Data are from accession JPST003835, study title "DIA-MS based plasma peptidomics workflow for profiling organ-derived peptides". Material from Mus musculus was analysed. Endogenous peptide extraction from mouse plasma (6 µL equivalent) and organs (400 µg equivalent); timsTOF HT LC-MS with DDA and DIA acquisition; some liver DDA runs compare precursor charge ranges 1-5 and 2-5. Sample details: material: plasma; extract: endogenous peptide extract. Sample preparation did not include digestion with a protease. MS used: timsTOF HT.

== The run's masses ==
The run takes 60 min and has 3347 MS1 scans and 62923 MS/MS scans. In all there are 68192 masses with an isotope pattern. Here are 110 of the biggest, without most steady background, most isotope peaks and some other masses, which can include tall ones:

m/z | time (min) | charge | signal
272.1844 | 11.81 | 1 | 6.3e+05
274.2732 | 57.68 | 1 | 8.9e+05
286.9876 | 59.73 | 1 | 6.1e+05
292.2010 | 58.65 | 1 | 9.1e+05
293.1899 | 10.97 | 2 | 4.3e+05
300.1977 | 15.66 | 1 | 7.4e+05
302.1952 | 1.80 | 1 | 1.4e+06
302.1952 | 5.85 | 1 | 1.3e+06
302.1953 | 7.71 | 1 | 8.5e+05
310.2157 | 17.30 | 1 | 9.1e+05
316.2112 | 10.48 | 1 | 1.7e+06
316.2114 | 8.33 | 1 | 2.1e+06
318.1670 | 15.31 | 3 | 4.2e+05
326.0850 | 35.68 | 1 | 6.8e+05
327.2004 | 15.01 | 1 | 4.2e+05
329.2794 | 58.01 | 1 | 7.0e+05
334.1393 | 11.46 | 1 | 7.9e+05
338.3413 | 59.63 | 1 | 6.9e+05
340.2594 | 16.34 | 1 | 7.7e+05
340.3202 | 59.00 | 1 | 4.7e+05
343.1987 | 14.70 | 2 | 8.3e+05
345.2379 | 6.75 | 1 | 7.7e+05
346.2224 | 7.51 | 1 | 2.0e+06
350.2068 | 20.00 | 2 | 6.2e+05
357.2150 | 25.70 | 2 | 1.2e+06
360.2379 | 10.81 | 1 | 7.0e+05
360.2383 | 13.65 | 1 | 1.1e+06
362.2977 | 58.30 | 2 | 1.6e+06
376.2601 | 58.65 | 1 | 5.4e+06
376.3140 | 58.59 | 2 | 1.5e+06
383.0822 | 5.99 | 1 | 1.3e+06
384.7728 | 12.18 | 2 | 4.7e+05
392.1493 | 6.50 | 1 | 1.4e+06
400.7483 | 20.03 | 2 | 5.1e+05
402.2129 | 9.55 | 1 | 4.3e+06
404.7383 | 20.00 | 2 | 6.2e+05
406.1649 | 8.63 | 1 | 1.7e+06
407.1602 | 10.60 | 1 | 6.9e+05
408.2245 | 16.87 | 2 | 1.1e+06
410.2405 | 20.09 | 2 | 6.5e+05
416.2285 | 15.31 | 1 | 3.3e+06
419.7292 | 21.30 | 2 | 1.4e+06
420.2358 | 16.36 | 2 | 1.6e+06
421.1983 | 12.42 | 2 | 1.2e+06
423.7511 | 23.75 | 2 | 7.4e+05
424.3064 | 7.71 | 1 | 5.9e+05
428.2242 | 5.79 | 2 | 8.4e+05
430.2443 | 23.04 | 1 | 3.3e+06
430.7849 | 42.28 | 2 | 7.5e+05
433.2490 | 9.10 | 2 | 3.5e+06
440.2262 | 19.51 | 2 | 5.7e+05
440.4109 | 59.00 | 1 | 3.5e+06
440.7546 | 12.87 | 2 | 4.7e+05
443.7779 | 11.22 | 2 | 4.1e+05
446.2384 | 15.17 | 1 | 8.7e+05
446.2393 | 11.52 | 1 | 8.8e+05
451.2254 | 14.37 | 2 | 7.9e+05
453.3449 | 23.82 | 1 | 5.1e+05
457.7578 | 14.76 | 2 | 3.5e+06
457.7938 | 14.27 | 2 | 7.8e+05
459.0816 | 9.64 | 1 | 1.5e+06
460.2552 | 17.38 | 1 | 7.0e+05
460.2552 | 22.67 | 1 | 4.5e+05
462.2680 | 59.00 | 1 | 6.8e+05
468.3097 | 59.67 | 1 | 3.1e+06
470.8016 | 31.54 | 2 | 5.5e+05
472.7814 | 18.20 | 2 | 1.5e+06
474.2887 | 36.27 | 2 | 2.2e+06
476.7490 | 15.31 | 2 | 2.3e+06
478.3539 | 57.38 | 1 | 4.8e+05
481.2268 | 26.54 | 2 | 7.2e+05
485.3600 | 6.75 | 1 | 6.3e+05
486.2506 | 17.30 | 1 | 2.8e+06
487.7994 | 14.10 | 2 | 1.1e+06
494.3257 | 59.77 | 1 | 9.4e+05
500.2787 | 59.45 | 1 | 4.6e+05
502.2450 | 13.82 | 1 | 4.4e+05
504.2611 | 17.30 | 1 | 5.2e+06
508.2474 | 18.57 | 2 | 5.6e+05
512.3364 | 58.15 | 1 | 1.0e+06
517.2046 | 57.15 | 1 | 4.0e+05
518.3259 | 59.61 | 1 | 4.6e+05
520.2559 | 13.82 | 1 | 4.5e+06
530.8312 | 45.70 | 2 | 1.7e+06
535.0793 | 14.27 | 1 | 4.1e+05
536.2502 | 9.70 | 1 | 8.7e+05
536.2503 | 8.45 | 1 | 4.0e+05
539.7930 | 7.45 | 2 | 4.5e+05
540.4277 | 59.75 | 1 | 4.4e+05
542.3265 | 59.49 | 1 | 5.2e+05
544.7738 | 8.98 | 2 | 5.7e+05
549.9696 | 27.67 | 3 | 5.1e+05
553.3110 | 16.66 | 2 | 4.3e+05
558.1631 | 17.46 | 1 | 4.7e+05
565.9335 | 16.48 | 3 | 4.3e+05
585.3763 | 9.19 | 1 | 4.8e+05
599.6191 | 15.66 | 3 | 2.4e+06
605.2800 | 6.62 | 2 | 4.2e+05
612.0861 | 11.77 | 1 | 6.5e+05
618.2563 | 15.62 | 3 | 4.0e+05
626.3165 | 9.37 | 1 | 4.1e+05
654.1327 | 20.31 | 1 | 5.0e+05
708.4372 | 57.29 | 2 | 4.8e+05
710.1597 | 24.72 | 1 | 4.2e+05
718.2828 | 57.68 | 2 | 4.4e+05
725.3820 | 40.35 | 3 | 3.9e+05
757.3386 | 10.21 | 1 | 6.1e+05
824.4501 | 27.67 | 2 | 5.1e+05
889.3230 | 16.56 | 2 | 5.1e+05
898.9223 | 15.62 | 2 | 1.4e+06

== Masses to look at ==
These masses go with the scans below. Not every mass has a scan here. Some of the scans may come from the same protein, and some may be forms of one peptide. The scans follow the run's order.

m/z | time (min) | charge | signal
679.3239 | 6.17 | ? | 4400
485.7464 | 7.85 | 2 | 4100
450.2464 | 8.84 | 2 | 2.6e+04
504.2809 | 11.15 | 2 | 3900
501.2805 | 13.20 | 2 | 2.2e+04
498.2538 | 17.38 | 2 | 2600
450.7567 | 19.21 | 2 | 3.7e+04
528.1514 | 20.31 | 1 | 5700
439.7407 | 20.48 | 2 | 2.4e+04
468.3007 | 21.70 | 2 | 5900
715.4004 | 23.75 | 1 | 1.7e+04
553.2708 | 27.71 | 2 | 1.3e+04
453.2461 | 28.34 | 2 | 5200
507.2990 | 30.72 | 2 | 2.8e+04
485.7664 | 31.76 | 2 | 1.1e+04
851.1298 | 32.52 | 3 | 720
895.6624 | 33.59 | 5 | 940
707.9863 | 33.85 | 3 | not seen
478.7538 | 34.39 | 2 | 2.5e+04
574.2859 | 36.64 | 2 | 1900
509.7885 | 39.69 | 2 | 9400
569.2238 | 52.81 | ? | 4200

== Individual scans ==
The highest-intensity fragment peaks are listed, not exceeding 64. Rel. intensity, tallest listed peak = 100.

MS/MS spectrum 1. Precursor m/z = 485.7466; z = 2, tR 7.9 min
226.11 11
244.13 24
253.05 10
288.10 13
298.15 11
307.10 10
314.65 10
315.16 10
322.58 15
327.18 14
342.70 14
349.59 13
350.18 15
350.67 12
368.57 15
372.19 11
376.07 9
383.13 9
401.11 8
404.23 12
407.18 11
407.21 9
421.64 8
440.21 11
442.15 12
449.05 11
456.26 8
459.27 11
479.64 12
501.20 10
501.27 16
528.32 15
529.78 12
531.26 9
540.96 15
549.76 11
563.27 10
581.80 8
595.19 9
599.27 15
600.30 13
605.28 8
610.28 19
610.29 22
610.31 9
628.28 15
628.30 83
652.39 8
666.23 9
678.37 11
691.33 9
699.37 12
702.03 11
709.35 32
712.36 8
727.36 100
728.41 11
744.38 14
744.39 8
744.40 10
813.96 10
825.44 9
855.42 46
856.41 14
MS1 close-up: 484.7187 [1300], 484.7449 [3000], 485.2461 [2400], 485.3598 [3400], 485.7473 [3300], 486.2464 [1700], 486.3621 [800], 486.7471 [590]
Proposed sequence: KDPEGTVQP
P(correct): 95%
Competing matches: none close
What each peak is: b(2)-H2O 226.11; b(2) 244.13; b(6) 2+ 314.65; y(5) 501.27; a(6) 600.30; b(6)-H2O 610.28; b(6) 628.30; a(7) 699.37; b(7)-H2O 709.35; b(7) 727.36; b(8) 855.42

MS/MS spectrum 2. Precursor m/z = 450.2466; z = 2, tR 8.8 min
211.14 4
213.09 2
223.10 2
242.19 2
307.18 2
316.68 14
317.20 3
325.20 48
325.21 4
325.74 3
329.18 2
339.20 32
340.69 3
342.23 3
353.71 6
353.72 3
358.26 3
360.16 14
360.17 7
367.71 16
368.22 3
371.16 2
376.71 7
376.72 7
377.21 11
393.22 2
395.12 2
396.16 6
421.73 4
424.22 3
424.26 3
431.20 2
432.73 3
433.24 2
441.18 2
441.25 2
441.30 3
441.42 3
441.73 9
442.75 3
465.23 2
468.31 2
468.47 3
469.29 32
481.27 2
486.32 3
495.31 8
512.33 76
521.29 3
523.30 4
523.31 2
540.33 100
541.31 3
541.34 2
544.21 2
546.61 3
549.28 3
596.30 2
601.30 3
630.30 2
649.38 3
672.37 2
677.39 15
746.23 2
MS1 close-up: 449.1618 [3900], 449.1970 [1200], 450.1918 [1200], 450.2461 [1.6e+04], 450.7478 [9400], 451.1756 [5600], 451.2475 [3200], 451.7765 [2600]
Proposed sequence: RLAQAHGF
P(correct): 99%
Competing matches: none close
What each peak is: y(2) 223.10; a(2) 242.19; b(6) 2+ 339.20; y(3) 360.16; b(7) 2+ 367.71; y(4) 431.20; precursor-H2O 2+ 441.25; precursor-NH3 2+ 441.73; b(4) 469.29; a(5) 512.33; b(5)-NH3 523.30; b(5) 540.33; y(6) 630.30; b(6) 677.39

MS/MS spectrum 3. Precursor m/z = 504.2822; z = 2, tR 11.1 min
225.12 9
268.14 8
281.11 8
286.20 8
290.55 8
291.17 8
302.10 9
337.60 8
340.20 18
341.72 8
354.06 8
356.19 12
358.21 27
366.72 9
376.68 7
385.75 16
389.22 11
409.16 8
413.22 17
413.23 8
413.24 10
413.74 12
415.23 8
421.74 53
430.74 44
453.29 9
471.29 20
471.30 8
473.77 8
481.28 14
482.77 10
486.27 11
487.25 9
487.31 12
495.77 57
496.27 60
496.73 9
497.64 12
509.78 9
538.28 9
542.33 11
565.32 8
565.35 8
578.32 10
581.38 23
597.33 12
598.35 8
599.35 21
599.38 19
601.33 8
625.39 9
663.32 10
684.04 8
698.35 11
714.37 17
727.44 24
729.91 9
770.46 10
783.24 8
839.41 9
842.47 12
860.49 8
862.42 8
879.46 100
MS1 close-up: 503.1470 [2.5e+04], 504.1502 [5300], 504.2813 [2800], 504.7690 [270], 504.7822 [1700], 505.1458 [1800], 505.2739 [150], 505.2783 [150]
Proposed sequence: KGATKLQDF
P(correct): 98%
Competing matches: none close
What each peak is: y(2) 281.11; b(4)-H2O 340.20; b(4) 358.21; b(8)-NH3 2+ 413.22; b(8) 2+ 421.74; internal-TKLQ 471.29; precursor-NH3 2+ 495.77; precursor-NH3 2+ isotope 496.27; b(6)-H2O 581.38; b(6) 599.38; b(7) 727.44; b(8) 842.47; y(8)-NH3 862.42; y(8) 879.46

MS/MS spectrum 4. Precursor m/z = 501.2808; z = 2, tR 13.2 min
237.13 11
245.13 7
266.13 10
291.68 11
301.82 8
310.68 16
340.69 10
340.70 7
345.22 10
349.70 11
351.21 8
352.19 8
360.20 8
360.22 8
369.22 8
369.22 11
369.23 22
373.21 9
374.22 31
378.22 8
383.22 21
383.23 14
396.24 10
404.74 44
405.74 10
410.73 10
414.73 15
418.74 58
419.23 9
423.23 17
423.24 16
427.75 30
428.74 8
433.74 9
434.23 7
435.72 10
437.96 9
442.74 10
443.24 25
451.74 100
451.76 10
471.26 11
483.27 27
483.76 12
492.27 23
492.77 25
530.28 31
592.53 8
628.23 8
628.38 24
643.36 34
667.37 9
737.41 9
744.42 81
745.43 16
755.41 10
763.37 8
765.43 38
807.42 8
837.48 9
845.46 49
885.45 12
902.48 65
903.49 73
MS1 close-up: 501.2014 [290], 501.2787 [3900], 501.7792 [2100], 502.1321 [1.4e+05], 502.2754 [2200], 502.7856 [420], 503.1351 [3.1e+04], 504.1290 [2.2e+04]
Proposed sequence: VGTTLRHAF
P(correct): 99%
Competing matches: none close
What each peak is: y(2) 237.13; b(7)-H2O 2+ 374.22; b(7) 2+ 383.22; y(7)-NH3 2+ 414.73; b(8) 2+ 418.74; y(7) 2+ 423.23; y(8)-H2O 2+ 442.74; y(8)-NH3 2+ 443.24; y(8) 2+ 451.74; precursor-H2O 2+ 492.27; precursor-NH3 2+ 492.77; y(4) 530.28; b(6) 628.38; y(5) 643.36; y(6) 744.42; b(7) 765.43; y(7) 845.46; y(8)-NH3 885.45; y(8) 902.48; y(8) isotope 903.49

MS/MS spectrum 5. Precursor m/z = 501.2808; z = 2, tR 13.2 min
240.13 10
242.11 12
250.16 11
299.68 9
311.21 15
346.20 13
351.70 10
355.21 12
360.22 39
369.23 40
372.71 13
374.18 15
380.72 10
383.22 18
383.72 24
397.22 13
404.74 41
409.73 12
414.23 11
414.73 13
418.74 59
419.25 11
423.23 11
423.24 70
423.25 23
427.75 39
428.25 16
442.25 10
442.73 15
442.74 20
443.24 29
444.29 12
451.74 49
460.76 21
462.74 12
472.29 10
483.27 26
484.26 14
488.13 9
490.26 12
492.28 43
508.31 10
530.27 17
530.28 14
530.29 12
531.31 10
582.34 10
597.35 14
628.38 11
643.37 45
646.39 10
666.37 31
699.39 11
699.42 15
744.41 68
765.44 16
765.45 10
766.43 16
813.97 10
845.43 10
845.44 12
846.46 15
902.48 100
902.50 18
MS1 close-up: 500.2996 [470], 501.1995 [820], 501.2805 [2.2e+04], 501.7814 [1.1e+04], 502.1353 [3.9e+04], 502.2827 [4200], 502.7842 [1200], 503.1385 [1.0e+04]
The same precursor as scan 4 and at about the same time. Shared peaks include scan 4's b(7) 2+, b(8) 2+, y(4), y(5), y(6), y(7) 2+, y(8) and y(8) 2+.
Proposed sequence: VGTTLRHAF
P(correct): 99%
Competing matches: none close
What each peak is: b(3)-H2O 240.13; y(6) 2+ 372.71; y(3) 374.18; b(7) 2+ 383.22; b(8)-H2O 2+ 409.73; y(7)-H2O 2+ 414.23; b(8) 2+ 418.74; y(7) 2+ 423.24; y(8)-H2O 2+ 442.74; y(8) 2+ 451.74; internal-TTLR 472.29; precursor-H2O 2+ 492.28; y(4) 530.28; b(6) 628.38; y(5) 643.37; y(6) 744.41; b(7) 765.44; y(8) 902.48

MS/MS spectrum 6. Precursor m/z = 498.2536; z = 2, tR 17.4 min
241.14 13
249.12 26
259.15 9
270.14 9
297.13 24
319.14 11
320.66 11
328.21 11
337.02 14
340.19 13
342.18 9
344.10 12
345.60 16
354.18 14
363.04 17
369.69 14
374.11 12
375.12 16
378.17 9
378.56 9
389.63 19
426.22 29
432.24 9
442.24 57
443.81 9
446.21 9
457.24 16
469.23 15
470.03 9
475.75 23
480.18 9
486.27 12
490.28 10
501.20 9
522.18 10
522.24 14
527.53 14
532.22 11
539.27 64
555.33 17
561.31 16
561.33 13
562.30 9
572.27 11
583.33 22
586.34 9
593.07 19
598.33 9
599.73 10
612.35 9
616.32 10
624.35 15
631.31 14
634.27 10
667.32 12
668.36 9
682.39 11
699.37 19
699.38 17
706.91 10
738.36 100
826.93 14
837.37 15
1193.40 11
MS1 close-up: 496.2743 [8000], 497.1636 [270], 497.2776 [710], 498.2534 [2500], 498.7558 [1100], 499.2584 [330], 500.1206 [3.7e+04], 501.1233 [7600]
Proposed sequence: SGIAQKNFM
P(correct): 99%
Competing matches: none close
What each peak is: y(2) 297.13; y(6) 2+ 369.69; y(7) 2+ 426.22; internal-AQKN 442.24; b(5) 457.24; y(4)-NH3 522.24; y(4) 539.27; y(5) 667.32; b(7) 699.38; y(6) 738.36

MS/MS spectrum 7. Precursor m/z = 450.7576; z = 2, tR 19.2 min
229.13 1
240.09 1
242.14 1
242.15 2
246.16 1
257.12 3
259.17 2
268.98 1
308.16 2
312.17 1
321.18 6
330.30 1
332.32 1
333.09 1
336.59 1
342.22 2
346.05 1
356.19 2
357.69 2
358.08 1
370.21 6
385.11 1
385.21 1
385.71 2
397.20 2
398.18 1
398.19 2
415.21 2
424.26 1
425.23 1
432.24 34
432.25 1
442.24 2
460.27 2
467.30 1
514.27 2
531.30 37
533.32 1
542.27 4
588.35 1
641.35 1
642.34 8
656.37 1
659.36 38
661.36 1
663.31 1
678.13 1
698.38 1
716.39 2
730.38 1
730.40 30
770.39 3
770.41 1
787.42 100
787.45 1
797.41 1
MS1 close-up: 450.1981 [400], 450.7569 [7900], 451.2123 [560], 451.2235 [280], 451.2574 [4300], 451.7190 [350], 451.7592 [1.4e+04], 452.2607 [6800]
Proposed sequence: IGAQVWRA
P(correct): 99%
Competing matches: none close
What each peak is: b(3) 242.15; y(2) 246.16; internal-GAQ 257.12; a(4) 342.22; b(4) 370.21; y(3)-NH3 415.21; y(3) 432.24; precursor-NH3 2+ 442.24; y(4)-NH3 514.27; y(4) 531.30; y(5)-NH3 642.34; y(5) 659.36; y(6) 730.40; y(7)-NH3 770.39; y(7) 787.42

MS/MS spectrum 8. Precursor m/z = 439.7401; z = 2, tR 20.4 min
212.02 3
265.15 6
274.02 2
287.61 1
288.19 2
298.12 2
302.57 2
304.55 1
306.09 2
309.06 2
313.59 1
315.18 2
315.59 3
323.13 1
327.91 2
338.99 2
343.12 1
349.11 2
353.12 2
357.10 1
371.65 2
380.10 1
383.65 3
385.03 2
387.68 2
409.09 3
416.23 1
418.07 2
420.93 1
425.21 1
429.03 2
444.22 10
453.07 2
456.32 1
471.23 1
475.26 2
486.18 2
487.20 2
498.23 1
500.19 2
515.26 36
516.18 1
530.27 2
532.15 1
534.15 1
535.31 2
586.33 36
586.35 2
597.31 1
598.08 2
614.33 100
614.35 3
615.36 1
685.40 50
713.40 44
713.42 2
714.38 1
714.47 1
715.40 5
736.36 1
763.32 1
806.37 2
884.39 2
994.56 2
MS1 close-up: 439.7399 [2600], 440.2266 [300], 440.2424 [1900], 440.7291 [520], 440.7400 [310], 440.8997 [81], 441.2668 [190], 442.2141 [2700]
Proposed sequence: RGTEAVVF
P(correct): 90%
Competing matches: none close
What each peak is: y(2) 265.15; b(3) 315.18; b(4) 444.22; b(5)-NH3 498.23; b(5) 515.26; a(6) 586.33; b(6)-NH3 597.31; b(6) 614.33; a(7) 685.40; b(7) 713.40

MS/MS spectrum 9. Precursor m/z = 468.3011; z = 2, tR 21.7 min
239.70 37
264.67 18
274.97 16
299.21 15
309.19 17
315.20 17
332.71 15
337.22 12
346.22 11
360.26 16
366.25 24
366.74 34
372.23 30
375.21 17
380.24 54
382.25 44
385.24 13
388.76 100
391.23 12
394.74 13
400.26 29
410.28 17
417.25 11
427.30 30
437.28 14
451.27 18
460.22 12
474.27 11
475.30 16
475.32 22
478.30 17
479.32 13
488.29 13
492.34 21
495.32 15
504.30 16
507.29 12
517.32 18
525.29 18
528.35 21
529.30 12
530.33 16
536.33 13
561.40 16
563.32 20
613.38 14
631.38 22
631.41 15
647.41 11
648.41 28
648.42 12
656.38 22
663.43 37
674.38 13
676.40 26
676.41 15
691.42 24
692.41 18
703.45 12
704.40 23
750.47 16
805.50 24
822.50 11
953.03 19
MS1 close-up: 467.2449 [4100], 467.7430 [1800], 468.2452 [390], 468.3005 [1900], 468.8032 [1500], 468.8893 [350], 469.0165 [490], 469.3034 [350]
Proposed sequence: KGLKTYLI
P(correct): 85%
Competing matches: LGKTYLKL (5%)
Another sequence also explains some of the peaks.
What each peak is (first sequence): b(3) 299.21; y(6)-H2O 2+ 366.74; b(4)-NH3 410.28; b(4) 427.30; b(5) 528.35; b(6)-NH3 674.38; b(6) 691.42; y(6) 750.47

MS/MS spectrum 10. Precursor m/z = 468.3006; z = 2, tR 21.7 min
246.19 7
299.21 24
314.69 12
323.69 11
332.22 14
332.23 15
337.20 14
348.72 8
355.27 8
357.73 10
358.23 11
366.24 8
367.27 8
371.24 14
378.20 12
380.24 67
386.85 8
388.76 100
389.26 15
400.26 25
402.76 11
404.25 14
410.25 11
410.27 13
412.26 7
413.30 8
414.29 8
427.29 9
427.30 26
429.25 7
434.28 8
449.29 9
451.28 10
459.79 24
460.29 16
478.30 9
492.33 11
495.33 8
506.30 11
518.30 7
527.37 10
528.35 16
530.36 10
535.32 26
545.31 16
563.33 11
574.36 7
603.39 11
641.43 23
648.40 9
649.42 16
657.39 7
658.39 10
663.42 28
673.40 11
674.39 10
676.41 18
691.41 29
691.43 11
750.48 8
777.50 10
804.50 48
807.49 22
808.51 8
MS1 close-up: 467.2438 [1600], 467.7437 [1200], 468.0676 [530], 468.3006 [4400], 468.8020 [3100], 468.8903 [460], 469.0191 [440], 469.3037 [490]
Same precursor as scan 9 and at about the same time. The peaks in common include that scan's b(3), b(4), b(5), b(6) and y(6).
Proposed sequence: KGLKTYLI
P(correct): 99%
Competing matches: none close
What each peak is: b(3) 299.21; internal-TYL 378.20; internal-GLKT 400.26; b(7) 2+ 402.76; y(7) 2+ 404.25; b(4)-NH3 410.27; b(4) 427.30; precursor-NH3 2+ 459.79; internal-LKTY 506.30; b(5) 528.35; a(6) 663.42; b(6)-H2O 673.40; b(6)-NH3 674.39; b(6) 691.41; y(6) 750.48; b(7) 804.50; y(7) 807.49

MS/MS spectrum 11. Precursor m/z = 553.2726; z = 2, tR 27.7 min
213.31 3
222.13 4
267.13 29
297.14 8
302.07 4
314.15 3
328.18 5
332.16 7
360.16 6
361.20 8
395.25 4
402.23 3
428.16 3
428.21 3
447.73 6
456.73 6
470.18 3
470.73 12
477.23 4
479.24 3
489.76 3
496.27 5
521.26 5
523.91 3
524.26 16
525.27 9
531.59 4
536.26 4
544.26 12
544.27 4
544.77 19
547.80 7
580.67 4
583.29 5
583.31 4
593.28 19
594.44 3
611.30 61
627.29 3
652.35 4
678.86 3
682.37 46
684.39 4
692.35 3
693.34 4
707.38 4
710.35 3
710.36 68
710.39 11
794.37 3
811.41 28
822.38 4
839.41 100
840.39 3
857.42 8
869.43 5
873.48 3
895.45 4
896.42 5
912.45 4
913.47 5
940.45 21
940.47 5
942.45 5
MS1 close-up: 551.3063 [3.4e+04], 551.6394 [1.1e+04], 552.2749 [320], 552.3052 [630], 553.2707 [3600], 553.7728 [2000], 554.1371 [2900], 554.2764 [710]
Proposed sequence: RGFYSVETF
P(correct): 99%
Competing matches: none close
What each peak is: y(2) 267.13; b(5)-H2O 2+ 297.14; b(3) 361.20; b(8) 2+ 470.73; y(4)-H2O 477.23; a(4) 496.27; b(4) 524.26; precursor-H2O 2+ 544.26; a(5) 583.29; b(5)-H2O 593.28; b(5) 611.30; a(6) 682.37; b(6)-H2O 692.35; b(6)-NH3 693.34; b(6) 710.36; a(7) 811.41; b(7)-NH3 822.38; b(7) 839.41; a(8) 912.45; b(8) 940.45

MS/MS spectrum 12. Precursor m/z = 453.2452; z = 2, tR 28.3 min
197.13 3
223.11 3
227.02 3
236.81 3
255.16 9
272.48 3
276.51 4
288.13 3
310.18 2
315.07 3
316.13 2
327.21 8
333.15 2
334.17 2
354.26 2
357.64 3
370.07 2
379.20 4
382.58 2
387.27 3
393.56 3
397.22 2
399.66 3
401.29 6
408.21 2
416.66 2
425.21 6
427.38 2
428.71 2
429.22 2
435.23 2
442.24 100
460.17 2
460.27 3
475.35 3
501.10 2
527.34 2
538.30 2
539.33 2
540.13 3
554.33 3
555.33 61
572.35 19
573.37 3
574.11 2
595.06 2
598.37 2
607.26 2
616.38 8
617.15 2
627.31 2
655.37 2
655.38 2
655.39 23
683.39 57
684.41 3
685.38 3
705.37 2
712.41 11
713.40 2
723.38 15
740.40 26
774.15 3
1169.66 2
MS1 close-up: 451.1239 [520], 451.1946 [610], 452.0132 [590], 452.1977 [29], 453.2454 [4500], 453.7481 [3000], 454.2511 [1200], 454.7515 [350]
Proposed sequence: RGLDLQGF
P(correct): 95%
Competing matches: none close
What each peak is: y(2) 223.11; b(3)-NH3 310.18; b(3) 327.21; y(3)-H2O 333.15; b(4)-NH3 425.21; b(4) 442.24; b(5)-NH3 538.30; b(5) 555.33; a(6) 655.39; b(6) 683.39; a(7) 712.41; b(7)-NH3 723.38; b(7) 740.40

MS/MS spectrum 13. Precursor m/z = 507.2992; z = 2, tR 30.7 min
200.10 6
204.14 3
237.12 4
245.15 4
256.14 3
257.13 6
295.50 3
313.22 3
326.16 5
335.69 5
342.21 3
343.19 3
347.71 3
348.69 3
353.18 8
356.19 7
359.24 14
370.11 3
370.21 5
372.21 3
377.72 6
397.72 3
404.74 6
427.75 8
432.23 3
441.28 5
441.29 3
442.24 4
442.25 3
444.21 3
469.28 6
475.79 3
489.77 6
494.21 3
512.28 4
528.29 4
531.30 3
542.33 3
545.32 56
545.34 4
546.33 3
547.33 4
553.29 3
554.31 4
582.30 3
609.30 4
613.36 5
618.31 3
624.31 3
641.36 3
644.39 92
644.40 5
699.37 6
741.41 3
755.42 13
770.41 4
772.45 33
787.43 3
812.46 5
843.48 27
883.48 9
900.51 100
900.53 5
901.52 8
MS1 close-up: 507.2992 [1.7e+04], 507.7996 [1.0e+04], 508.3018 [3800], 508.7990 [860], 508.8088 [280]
Compared with scan 7, the neutral mass is about 113.08 Da heavier. The peaks in common include that scan's b(4). Shifted by that mass: scan 7's y(2) to 359.24 (y(3) here), y(3) to 545.32 (y(4) here), y(4) to 644.39 (y(5) here), y(5) to 772.45 (y(6) here), y(6) to 843.48 (y(7) here).
Proposed sequence: IGAQVWRAL
P(correct): 99%
Competing matches: none close
What each peak is: internal-AQ 200.10; internal-GAQ 257.13; y(3)-NH3 342.21; internal-WR 343.19; b(4)-NH3 353.18; internal-GAQV 356.19; y(3) 359.24; b(4) 370.21; b(7)-NH3 2+ 397.72; a(5) 441.28; y(8)-NH3 2+ 442.24; internal-VWR 442.25; b(5) 469.28; y(4)-NH3 528.29; y(4) 545.32; y(5) 644.39; y(6)-NH3 755.42; y(6) 772.45; y(7) 843.48; y(8)-NH3 883.48; y(8) 900.51

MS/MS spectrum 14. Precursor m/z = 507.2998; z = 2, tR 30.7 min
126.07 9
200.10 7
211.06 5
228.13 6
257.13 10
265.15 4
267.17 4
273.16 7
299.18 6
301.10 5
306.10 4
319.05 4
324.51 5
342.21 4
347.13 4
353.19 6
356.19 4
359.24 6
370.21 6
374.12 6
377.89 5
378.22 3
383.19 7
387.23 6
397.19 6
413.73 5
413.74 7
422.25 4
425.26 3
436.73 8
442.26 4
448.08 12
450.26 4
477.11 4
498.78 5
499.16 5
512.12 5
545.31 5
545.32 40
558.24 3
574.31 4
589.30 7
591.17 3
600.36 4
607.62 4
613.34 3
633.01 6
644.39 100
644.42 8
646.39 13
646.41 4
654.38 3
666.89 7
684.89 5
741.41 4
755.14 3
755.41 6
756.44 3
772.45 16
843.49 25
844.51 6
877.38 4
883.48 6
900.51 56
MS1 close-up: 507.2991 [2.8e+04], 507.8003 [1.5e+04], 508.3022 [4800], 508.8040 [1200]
Same precursor as scan 13 and at about the same time. Recurring here: scan 13's b(4), y(3), y(4), y(5), y(6), y(7) and y(8).
Proposed sequence: IGAQVWRAL
P(correct): 99%
Competing matches: none close
What each peak is: internal-QV 228.13; internal-GAQ 257.13; y(4) 2+ 273.16; y(3)-NH3 342.21; b(4)-NH3 353.19; internal-GAQV 356.19; y(3) 359.24; b(4) 370.21; y(7) 2+ 422.25; internal-VWR 442.26; precursor-NH3 2+ 498.78; y(4) 545.32; y(5) 644.39; y(6)-NH3 755.41; y(6) 772.45; y(7) 843.49; y(8)-NH3 883.48; y(8) 900.51

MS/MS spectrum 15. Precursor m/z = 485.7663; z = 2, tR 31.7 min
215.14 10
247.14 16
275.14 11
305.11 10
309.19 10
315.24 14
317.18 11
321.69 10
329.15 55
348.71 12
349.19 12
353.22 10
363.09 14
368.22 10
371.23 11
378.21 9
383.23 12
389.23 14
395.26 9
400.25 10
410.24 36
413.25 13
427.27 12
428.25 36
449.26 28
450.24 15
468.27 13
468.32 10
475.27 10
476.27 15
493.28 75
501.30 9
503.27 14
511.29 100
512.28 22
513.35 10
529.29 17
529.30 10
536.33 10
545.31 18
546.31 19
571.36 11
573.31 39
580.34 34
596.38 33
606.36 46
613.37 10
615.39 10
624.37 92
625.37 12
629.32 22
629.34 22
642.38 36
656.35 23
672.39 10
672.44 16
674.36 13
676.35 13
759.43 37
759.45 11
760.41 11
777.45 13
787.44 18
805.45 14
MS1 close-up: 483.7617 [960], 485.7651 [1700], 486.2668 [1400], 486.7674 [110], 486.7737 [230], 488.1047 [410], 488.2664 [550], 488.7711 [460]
Proposed sequence: EGLKTLYF
P(correct): 75%
Competing matches: IKGTELYF (5%)
Another sequence also explains some of the peaks.
What each peak is (first sequence): b(6) 2+ 321.69; y(2) 329.15; a(4) 400.25; b(4)-H2O 410.24; b(4) 428.25; b(5)-H2O 511.29; b(5) 529.30; b(6)-H2O 624.37; b(6) 642.38; a(7) 777.45; b(7)-H2O 787.44; b(7) 805.45

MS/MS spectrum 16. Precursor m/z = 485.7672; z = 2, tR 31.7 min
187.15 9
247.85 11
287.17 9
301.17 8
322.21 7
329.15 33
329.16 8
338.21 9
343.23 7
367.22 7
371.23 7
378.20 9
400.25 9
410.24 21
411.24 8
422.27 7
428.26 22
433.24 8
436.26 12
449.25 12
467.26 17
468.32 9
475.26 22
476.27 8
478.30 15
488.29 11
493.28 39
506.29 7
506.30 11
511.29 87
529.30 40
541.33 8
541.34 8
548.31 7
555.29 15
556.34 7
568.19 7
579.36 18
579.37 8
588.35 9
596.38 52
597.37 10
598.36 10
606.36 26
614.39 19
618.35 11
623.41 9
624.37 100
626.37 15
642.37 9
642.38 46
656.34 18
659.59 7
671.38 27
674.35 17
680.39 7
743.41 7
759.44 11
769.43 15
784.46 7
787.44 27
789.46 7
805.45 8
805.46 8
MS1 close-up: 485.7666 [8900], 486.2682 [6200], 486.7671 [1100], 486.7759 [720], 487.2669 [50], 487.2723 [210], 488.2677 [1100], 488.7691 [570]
Proposed sequence: EGLKTLYF
P(correct): 99%
Competing matches: none close
What each peak is: y(2) 329.15; internal-LKT 343.23; internal-TLY 378.20; a(4) 400.25; b(4)-H2O 410.24; b(4) 428.26; b(5)-H2O 511.29; b(5) 529.30; a(6) 614.39; b(6)-H2O 624.37; b(6) 642.38; y(5) 671.38; y(6) 784.46; b(7)-H2O 787.44; b(7) 805.45

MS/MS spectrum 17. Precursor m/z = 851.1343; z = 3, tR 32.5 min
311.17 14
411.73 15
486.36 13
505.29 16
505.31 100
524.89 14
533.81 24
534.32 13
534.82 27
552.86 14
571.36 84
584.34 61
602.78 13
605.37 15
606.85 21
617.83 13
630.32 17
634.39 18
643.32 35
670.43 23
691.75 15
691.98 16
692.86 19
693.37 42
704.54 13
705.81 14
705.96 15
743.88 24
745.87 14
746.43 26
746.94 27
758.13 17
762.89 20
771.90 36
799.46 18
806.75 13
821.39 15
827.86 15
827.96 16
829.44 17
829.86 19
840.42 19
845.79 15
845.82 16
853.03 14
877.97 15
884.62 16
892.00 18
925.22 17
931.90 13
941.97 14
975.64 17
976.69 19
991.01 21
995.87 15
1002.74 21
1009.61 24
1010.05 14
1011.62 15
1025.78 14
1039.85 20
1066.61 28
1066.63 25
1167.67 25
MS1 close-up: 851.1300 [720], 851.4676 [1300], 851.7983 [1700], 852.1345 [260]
Proposed sequence: IYEKPQTEAPQVTGPIEVPVVRT
P(correct): 90%
Competing matches: none close
What each peak is: y(9) 2+ 505.31; y(10) 2+ 533.81; y(5) 571.36; y(11) 2+ 584.34; b(11) 2+ 643.32; y(6) 670.43; b(12) 2+ 692.86; y(14) 2+ 746.43; y(14) 2+ isotope 746.94; b(14)-H2O 2+ 762.89; b(14) 2+ 771.90; y(7) 799.46; b(18) 2+ 991.01; y(9) 1009.61; y(10) 1066.63; y(11) 1167.67

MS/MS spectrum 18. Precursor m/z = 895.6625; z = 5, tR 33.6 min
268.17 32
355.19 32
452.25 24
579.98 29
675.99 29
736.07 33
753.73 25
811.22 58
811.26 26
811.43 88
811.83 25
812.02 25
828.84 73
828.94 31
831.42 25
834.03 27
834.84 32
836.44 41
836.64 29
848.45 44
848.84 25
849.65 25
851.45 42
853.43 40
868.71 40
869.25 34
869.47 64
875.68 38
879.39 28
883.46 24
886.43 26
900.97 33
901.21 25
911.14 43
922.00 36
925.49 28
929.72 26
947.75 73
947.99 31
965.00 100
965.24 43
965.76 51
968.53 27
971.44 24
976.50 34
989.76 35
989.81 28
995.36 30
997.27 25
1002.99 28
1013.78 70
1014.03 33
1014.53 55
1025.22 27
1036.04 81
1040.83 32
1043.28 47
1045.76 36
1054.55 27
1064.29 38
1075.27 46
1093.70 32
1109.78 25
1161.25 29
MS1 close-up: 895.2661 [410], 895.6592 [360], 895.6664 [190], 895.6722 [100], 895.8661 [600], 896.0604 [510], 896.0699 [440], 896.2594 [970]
Proposed sequence: no peptide assigned

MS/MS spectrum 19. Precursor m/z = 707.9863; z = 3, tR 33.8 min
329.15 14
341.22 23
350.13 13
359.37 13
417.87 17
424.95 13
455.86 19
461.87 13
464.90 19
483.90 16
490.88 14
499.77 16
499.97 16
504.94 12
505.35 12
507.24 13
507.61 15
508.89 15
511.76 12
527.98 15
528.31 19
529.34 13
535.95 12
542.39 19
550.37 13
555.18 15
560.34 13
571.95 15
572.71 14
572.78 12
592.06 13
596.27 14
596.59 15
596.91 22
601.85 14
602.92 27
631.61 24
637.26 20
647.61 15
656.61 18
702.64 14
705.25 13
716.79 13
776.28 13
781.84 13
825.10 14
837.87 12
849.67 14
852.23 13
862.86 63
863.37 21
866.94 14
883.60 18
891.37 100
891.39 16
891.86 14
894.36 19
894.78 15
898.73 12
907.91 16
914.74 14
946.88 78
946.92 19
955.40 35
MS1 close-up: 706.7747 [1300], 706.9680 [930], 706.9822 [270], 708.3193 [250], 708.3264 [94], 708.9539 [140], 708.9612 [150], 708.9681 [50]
Proposed sequence: VLQGPEEDLDHLAHSMEDS
P(correct): 90%
Competing matches: none close
What each peak is: b(3) 341.22; y(3) 350.13; y(6) 705.25; y(7) 776.28; y(15) 2+ 862.86; y(16) 2+ 891.37; y(17)-NH3 2+ 946.88; y(17) 2+ 955.40

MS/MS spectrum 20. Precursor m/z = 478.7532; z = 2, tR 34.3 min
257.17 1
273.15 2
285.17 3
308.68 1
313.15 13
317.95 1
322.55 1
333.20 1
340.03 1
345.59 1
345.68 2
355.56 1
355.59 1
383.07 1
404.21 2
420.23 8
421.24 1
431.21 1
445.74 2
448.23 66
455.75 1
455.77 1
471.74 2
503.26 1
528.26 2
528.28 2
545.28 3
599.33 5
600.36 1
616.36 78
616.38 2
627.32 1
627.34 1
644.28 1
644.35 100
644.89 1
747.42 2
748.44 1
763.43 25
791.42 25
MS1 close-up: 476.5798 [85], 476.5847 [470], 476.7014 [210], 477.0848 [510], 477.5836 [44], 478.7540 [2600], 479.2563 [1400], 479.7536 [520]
Proposed sequence: RGAYPVFF
P(correct): 99%
Competing matches: none close
What each peak is: a(3) 257.17; b(3) 285.17; y(2) 313.15; a(4) 420.23; b(4)-NH3 431.21; b(4) 448.23; b(5)-NH3 528.26; b(5) 545.28; a(6) 616.36; b(6)-NH3 627.32; b(6) 644.35; a(7) 763.43; b(7) 791.42

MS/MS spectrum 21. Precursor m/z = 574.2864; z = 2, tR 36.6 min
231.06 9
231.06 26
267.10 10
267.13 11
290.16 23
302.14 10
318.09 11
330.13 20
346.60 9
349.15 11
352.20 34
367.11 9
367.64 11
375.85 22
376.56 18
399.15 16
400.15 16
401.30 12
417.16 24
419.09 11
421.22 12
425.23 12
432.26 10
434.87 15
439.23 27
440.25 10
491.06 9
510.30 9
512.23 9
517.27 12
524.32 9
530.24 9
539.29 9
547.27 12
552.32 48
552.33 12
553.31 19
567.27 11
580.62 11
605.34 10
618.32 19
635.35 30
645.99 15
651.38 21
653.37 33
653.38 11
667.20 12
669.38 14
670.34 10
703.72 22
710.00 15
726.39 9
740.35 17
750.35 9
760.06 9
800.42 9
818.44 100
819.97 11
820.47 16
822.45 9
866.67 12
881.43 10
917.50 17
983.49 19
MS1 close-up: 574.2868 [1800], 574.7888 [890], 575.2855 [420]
Proposed sequence: DDVSLTHLTF
P(correct): 99%
Competing matches: none close
What each peak is: b(2) 231.06; y(2) 267.13; a(3) 302.14; b(3) 330.13; internal-LTH 352.20; b(4)-H2O 399.15; b(4) 417.16; b(5)-H2O 512.23; y(4) 517.27; b(5) 530.24; y(5) 618.32; b(7)-H2O 750.35; y(7)-H2O 800.42; y(7) 818.44; b(8) 881.43; y(8) 917.50

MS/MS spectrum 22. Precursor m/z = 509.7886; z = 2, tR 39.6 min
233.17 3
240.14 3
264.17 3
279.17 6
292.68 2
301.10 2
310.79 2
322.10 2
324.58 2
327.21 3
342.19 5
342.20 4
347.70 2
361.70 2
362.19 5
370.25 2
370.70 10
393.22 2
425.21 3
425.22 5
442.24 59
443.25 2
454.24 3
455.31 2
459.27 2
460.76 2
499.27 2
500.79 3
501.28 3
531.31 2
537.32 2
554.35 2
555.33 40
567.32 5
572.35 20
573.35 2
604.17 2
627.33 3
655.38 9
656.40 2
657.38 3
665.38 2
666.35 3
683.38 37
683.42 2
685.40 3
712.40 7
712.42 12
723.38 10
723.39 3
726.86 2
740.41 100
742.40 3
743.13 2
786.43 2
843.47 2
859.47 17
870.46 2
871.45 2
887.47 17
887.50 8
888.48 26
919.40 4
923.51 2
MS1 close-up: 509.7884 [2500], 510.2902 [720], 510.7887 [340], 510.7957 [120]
Compared with scan 12, this peptide measures about 113.09 Da heavier. Shared peaks include scan 12's b(3), b(4), b(5), b(6) and b(7).
Proposed sequence: RGLDLQGFL
P(correct): 99%
Competing matches: none close
What each peak is: y(2) 279.17; b(3) 327.21; b(6) 2+ 342.19; b(7)-H2O 2+ 361.70; b(7)-NH3 2+ 362.19; b(7) 2+ 370.70; b(4)-NH3 425.21; b(4) 442.24; b(5)-H2O 537.32; b(5) 555.33; a(6) 655.38; b(6)-NH3 666.35; b(6) 683.38; b(7)-NH3 723.38; b(7) 740.41; a(8) 859.47; b(8) 887.47

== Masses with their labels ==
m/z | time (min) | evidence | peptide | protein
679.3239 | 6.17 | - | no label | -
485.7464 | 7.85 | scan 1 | KDPEGTVQP | Crip2
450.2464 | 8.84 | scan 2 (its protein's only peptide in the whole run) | RLAQAHGF | Sptbn2 (rests on one peptide)
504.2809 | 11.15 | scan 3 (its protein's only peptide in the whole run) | KGATKLQDF | Ncaph2 (rests on one peptide)
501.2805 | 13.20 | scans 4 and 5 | VGTTLRHAF | Cyp2f2
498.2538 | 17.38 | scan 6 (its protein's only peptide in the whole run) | SGIAQKNFM | Fbxo32 (rests on one peptide)
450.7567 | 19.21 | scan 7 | IGAQVWRA | C8b
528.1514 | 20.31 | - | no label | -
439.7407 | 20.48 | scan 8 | RGTEAVVF | Pitpnm1
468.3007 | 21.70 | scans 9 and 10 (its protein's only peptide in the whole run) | KGLKTYLI | Adcy9 (rests on one peptide)
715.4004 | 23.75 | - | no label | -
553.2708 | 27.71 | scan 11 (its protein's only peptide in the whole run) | RGFYSVETF | Ppp4c (rests on one peptide)
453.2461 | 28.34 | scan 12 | RGLDLQGF | Got1
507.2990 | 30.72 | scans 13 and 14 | IGAQVWRAL | C8b
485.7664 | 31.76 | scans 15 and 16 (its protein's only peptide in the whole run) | EGLKTLYF | Slc25a42 (rests on one peptide)
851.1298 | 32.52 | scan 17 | IYEKPQTEAPQVTGPIEVPVVRT | Crip2
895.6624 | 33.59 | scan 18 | no label | -
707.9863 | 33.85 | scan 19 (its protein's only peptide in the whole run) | VLQGPEEDLDHLAHSMEDS | Prap1 (rests on one peptide)
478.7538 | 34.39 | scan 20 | RGAYPVFF | Cyp2f2
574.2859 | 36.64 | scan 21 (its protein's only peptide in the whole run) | DDVSLTHLTF | Phb1 (rests on one peptide)
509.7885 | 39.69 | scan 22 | RGLDLQGFL | Got1
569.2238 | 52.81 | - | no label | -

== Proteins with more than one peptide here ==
- Scans 1 and 17: 2 peptides of Cysteine-rich protein 2 (Crip2, Q9DCT8). These scans cover residues 76-98 and 200-208 of its 208 residues.
- Scans 4, 5 and 20: 2 peptides of Cytochrome P450 2F2 (Cyp2f2, P33267). These scans cover residues 98-105 and 303-311 of its 491 residues.
- Scans 7, 13 and 14: 2 peptides of Complement component C8 beta chain (C8b, Q8BH35). These scans cover residues 3-11 of its 589 residues.
- Scans 12 and 22: 2 peptides of Aspartate aminotransferase, cytoplasmic (Got1, P05201). These scans cover residues 167-175 of its 413 residues.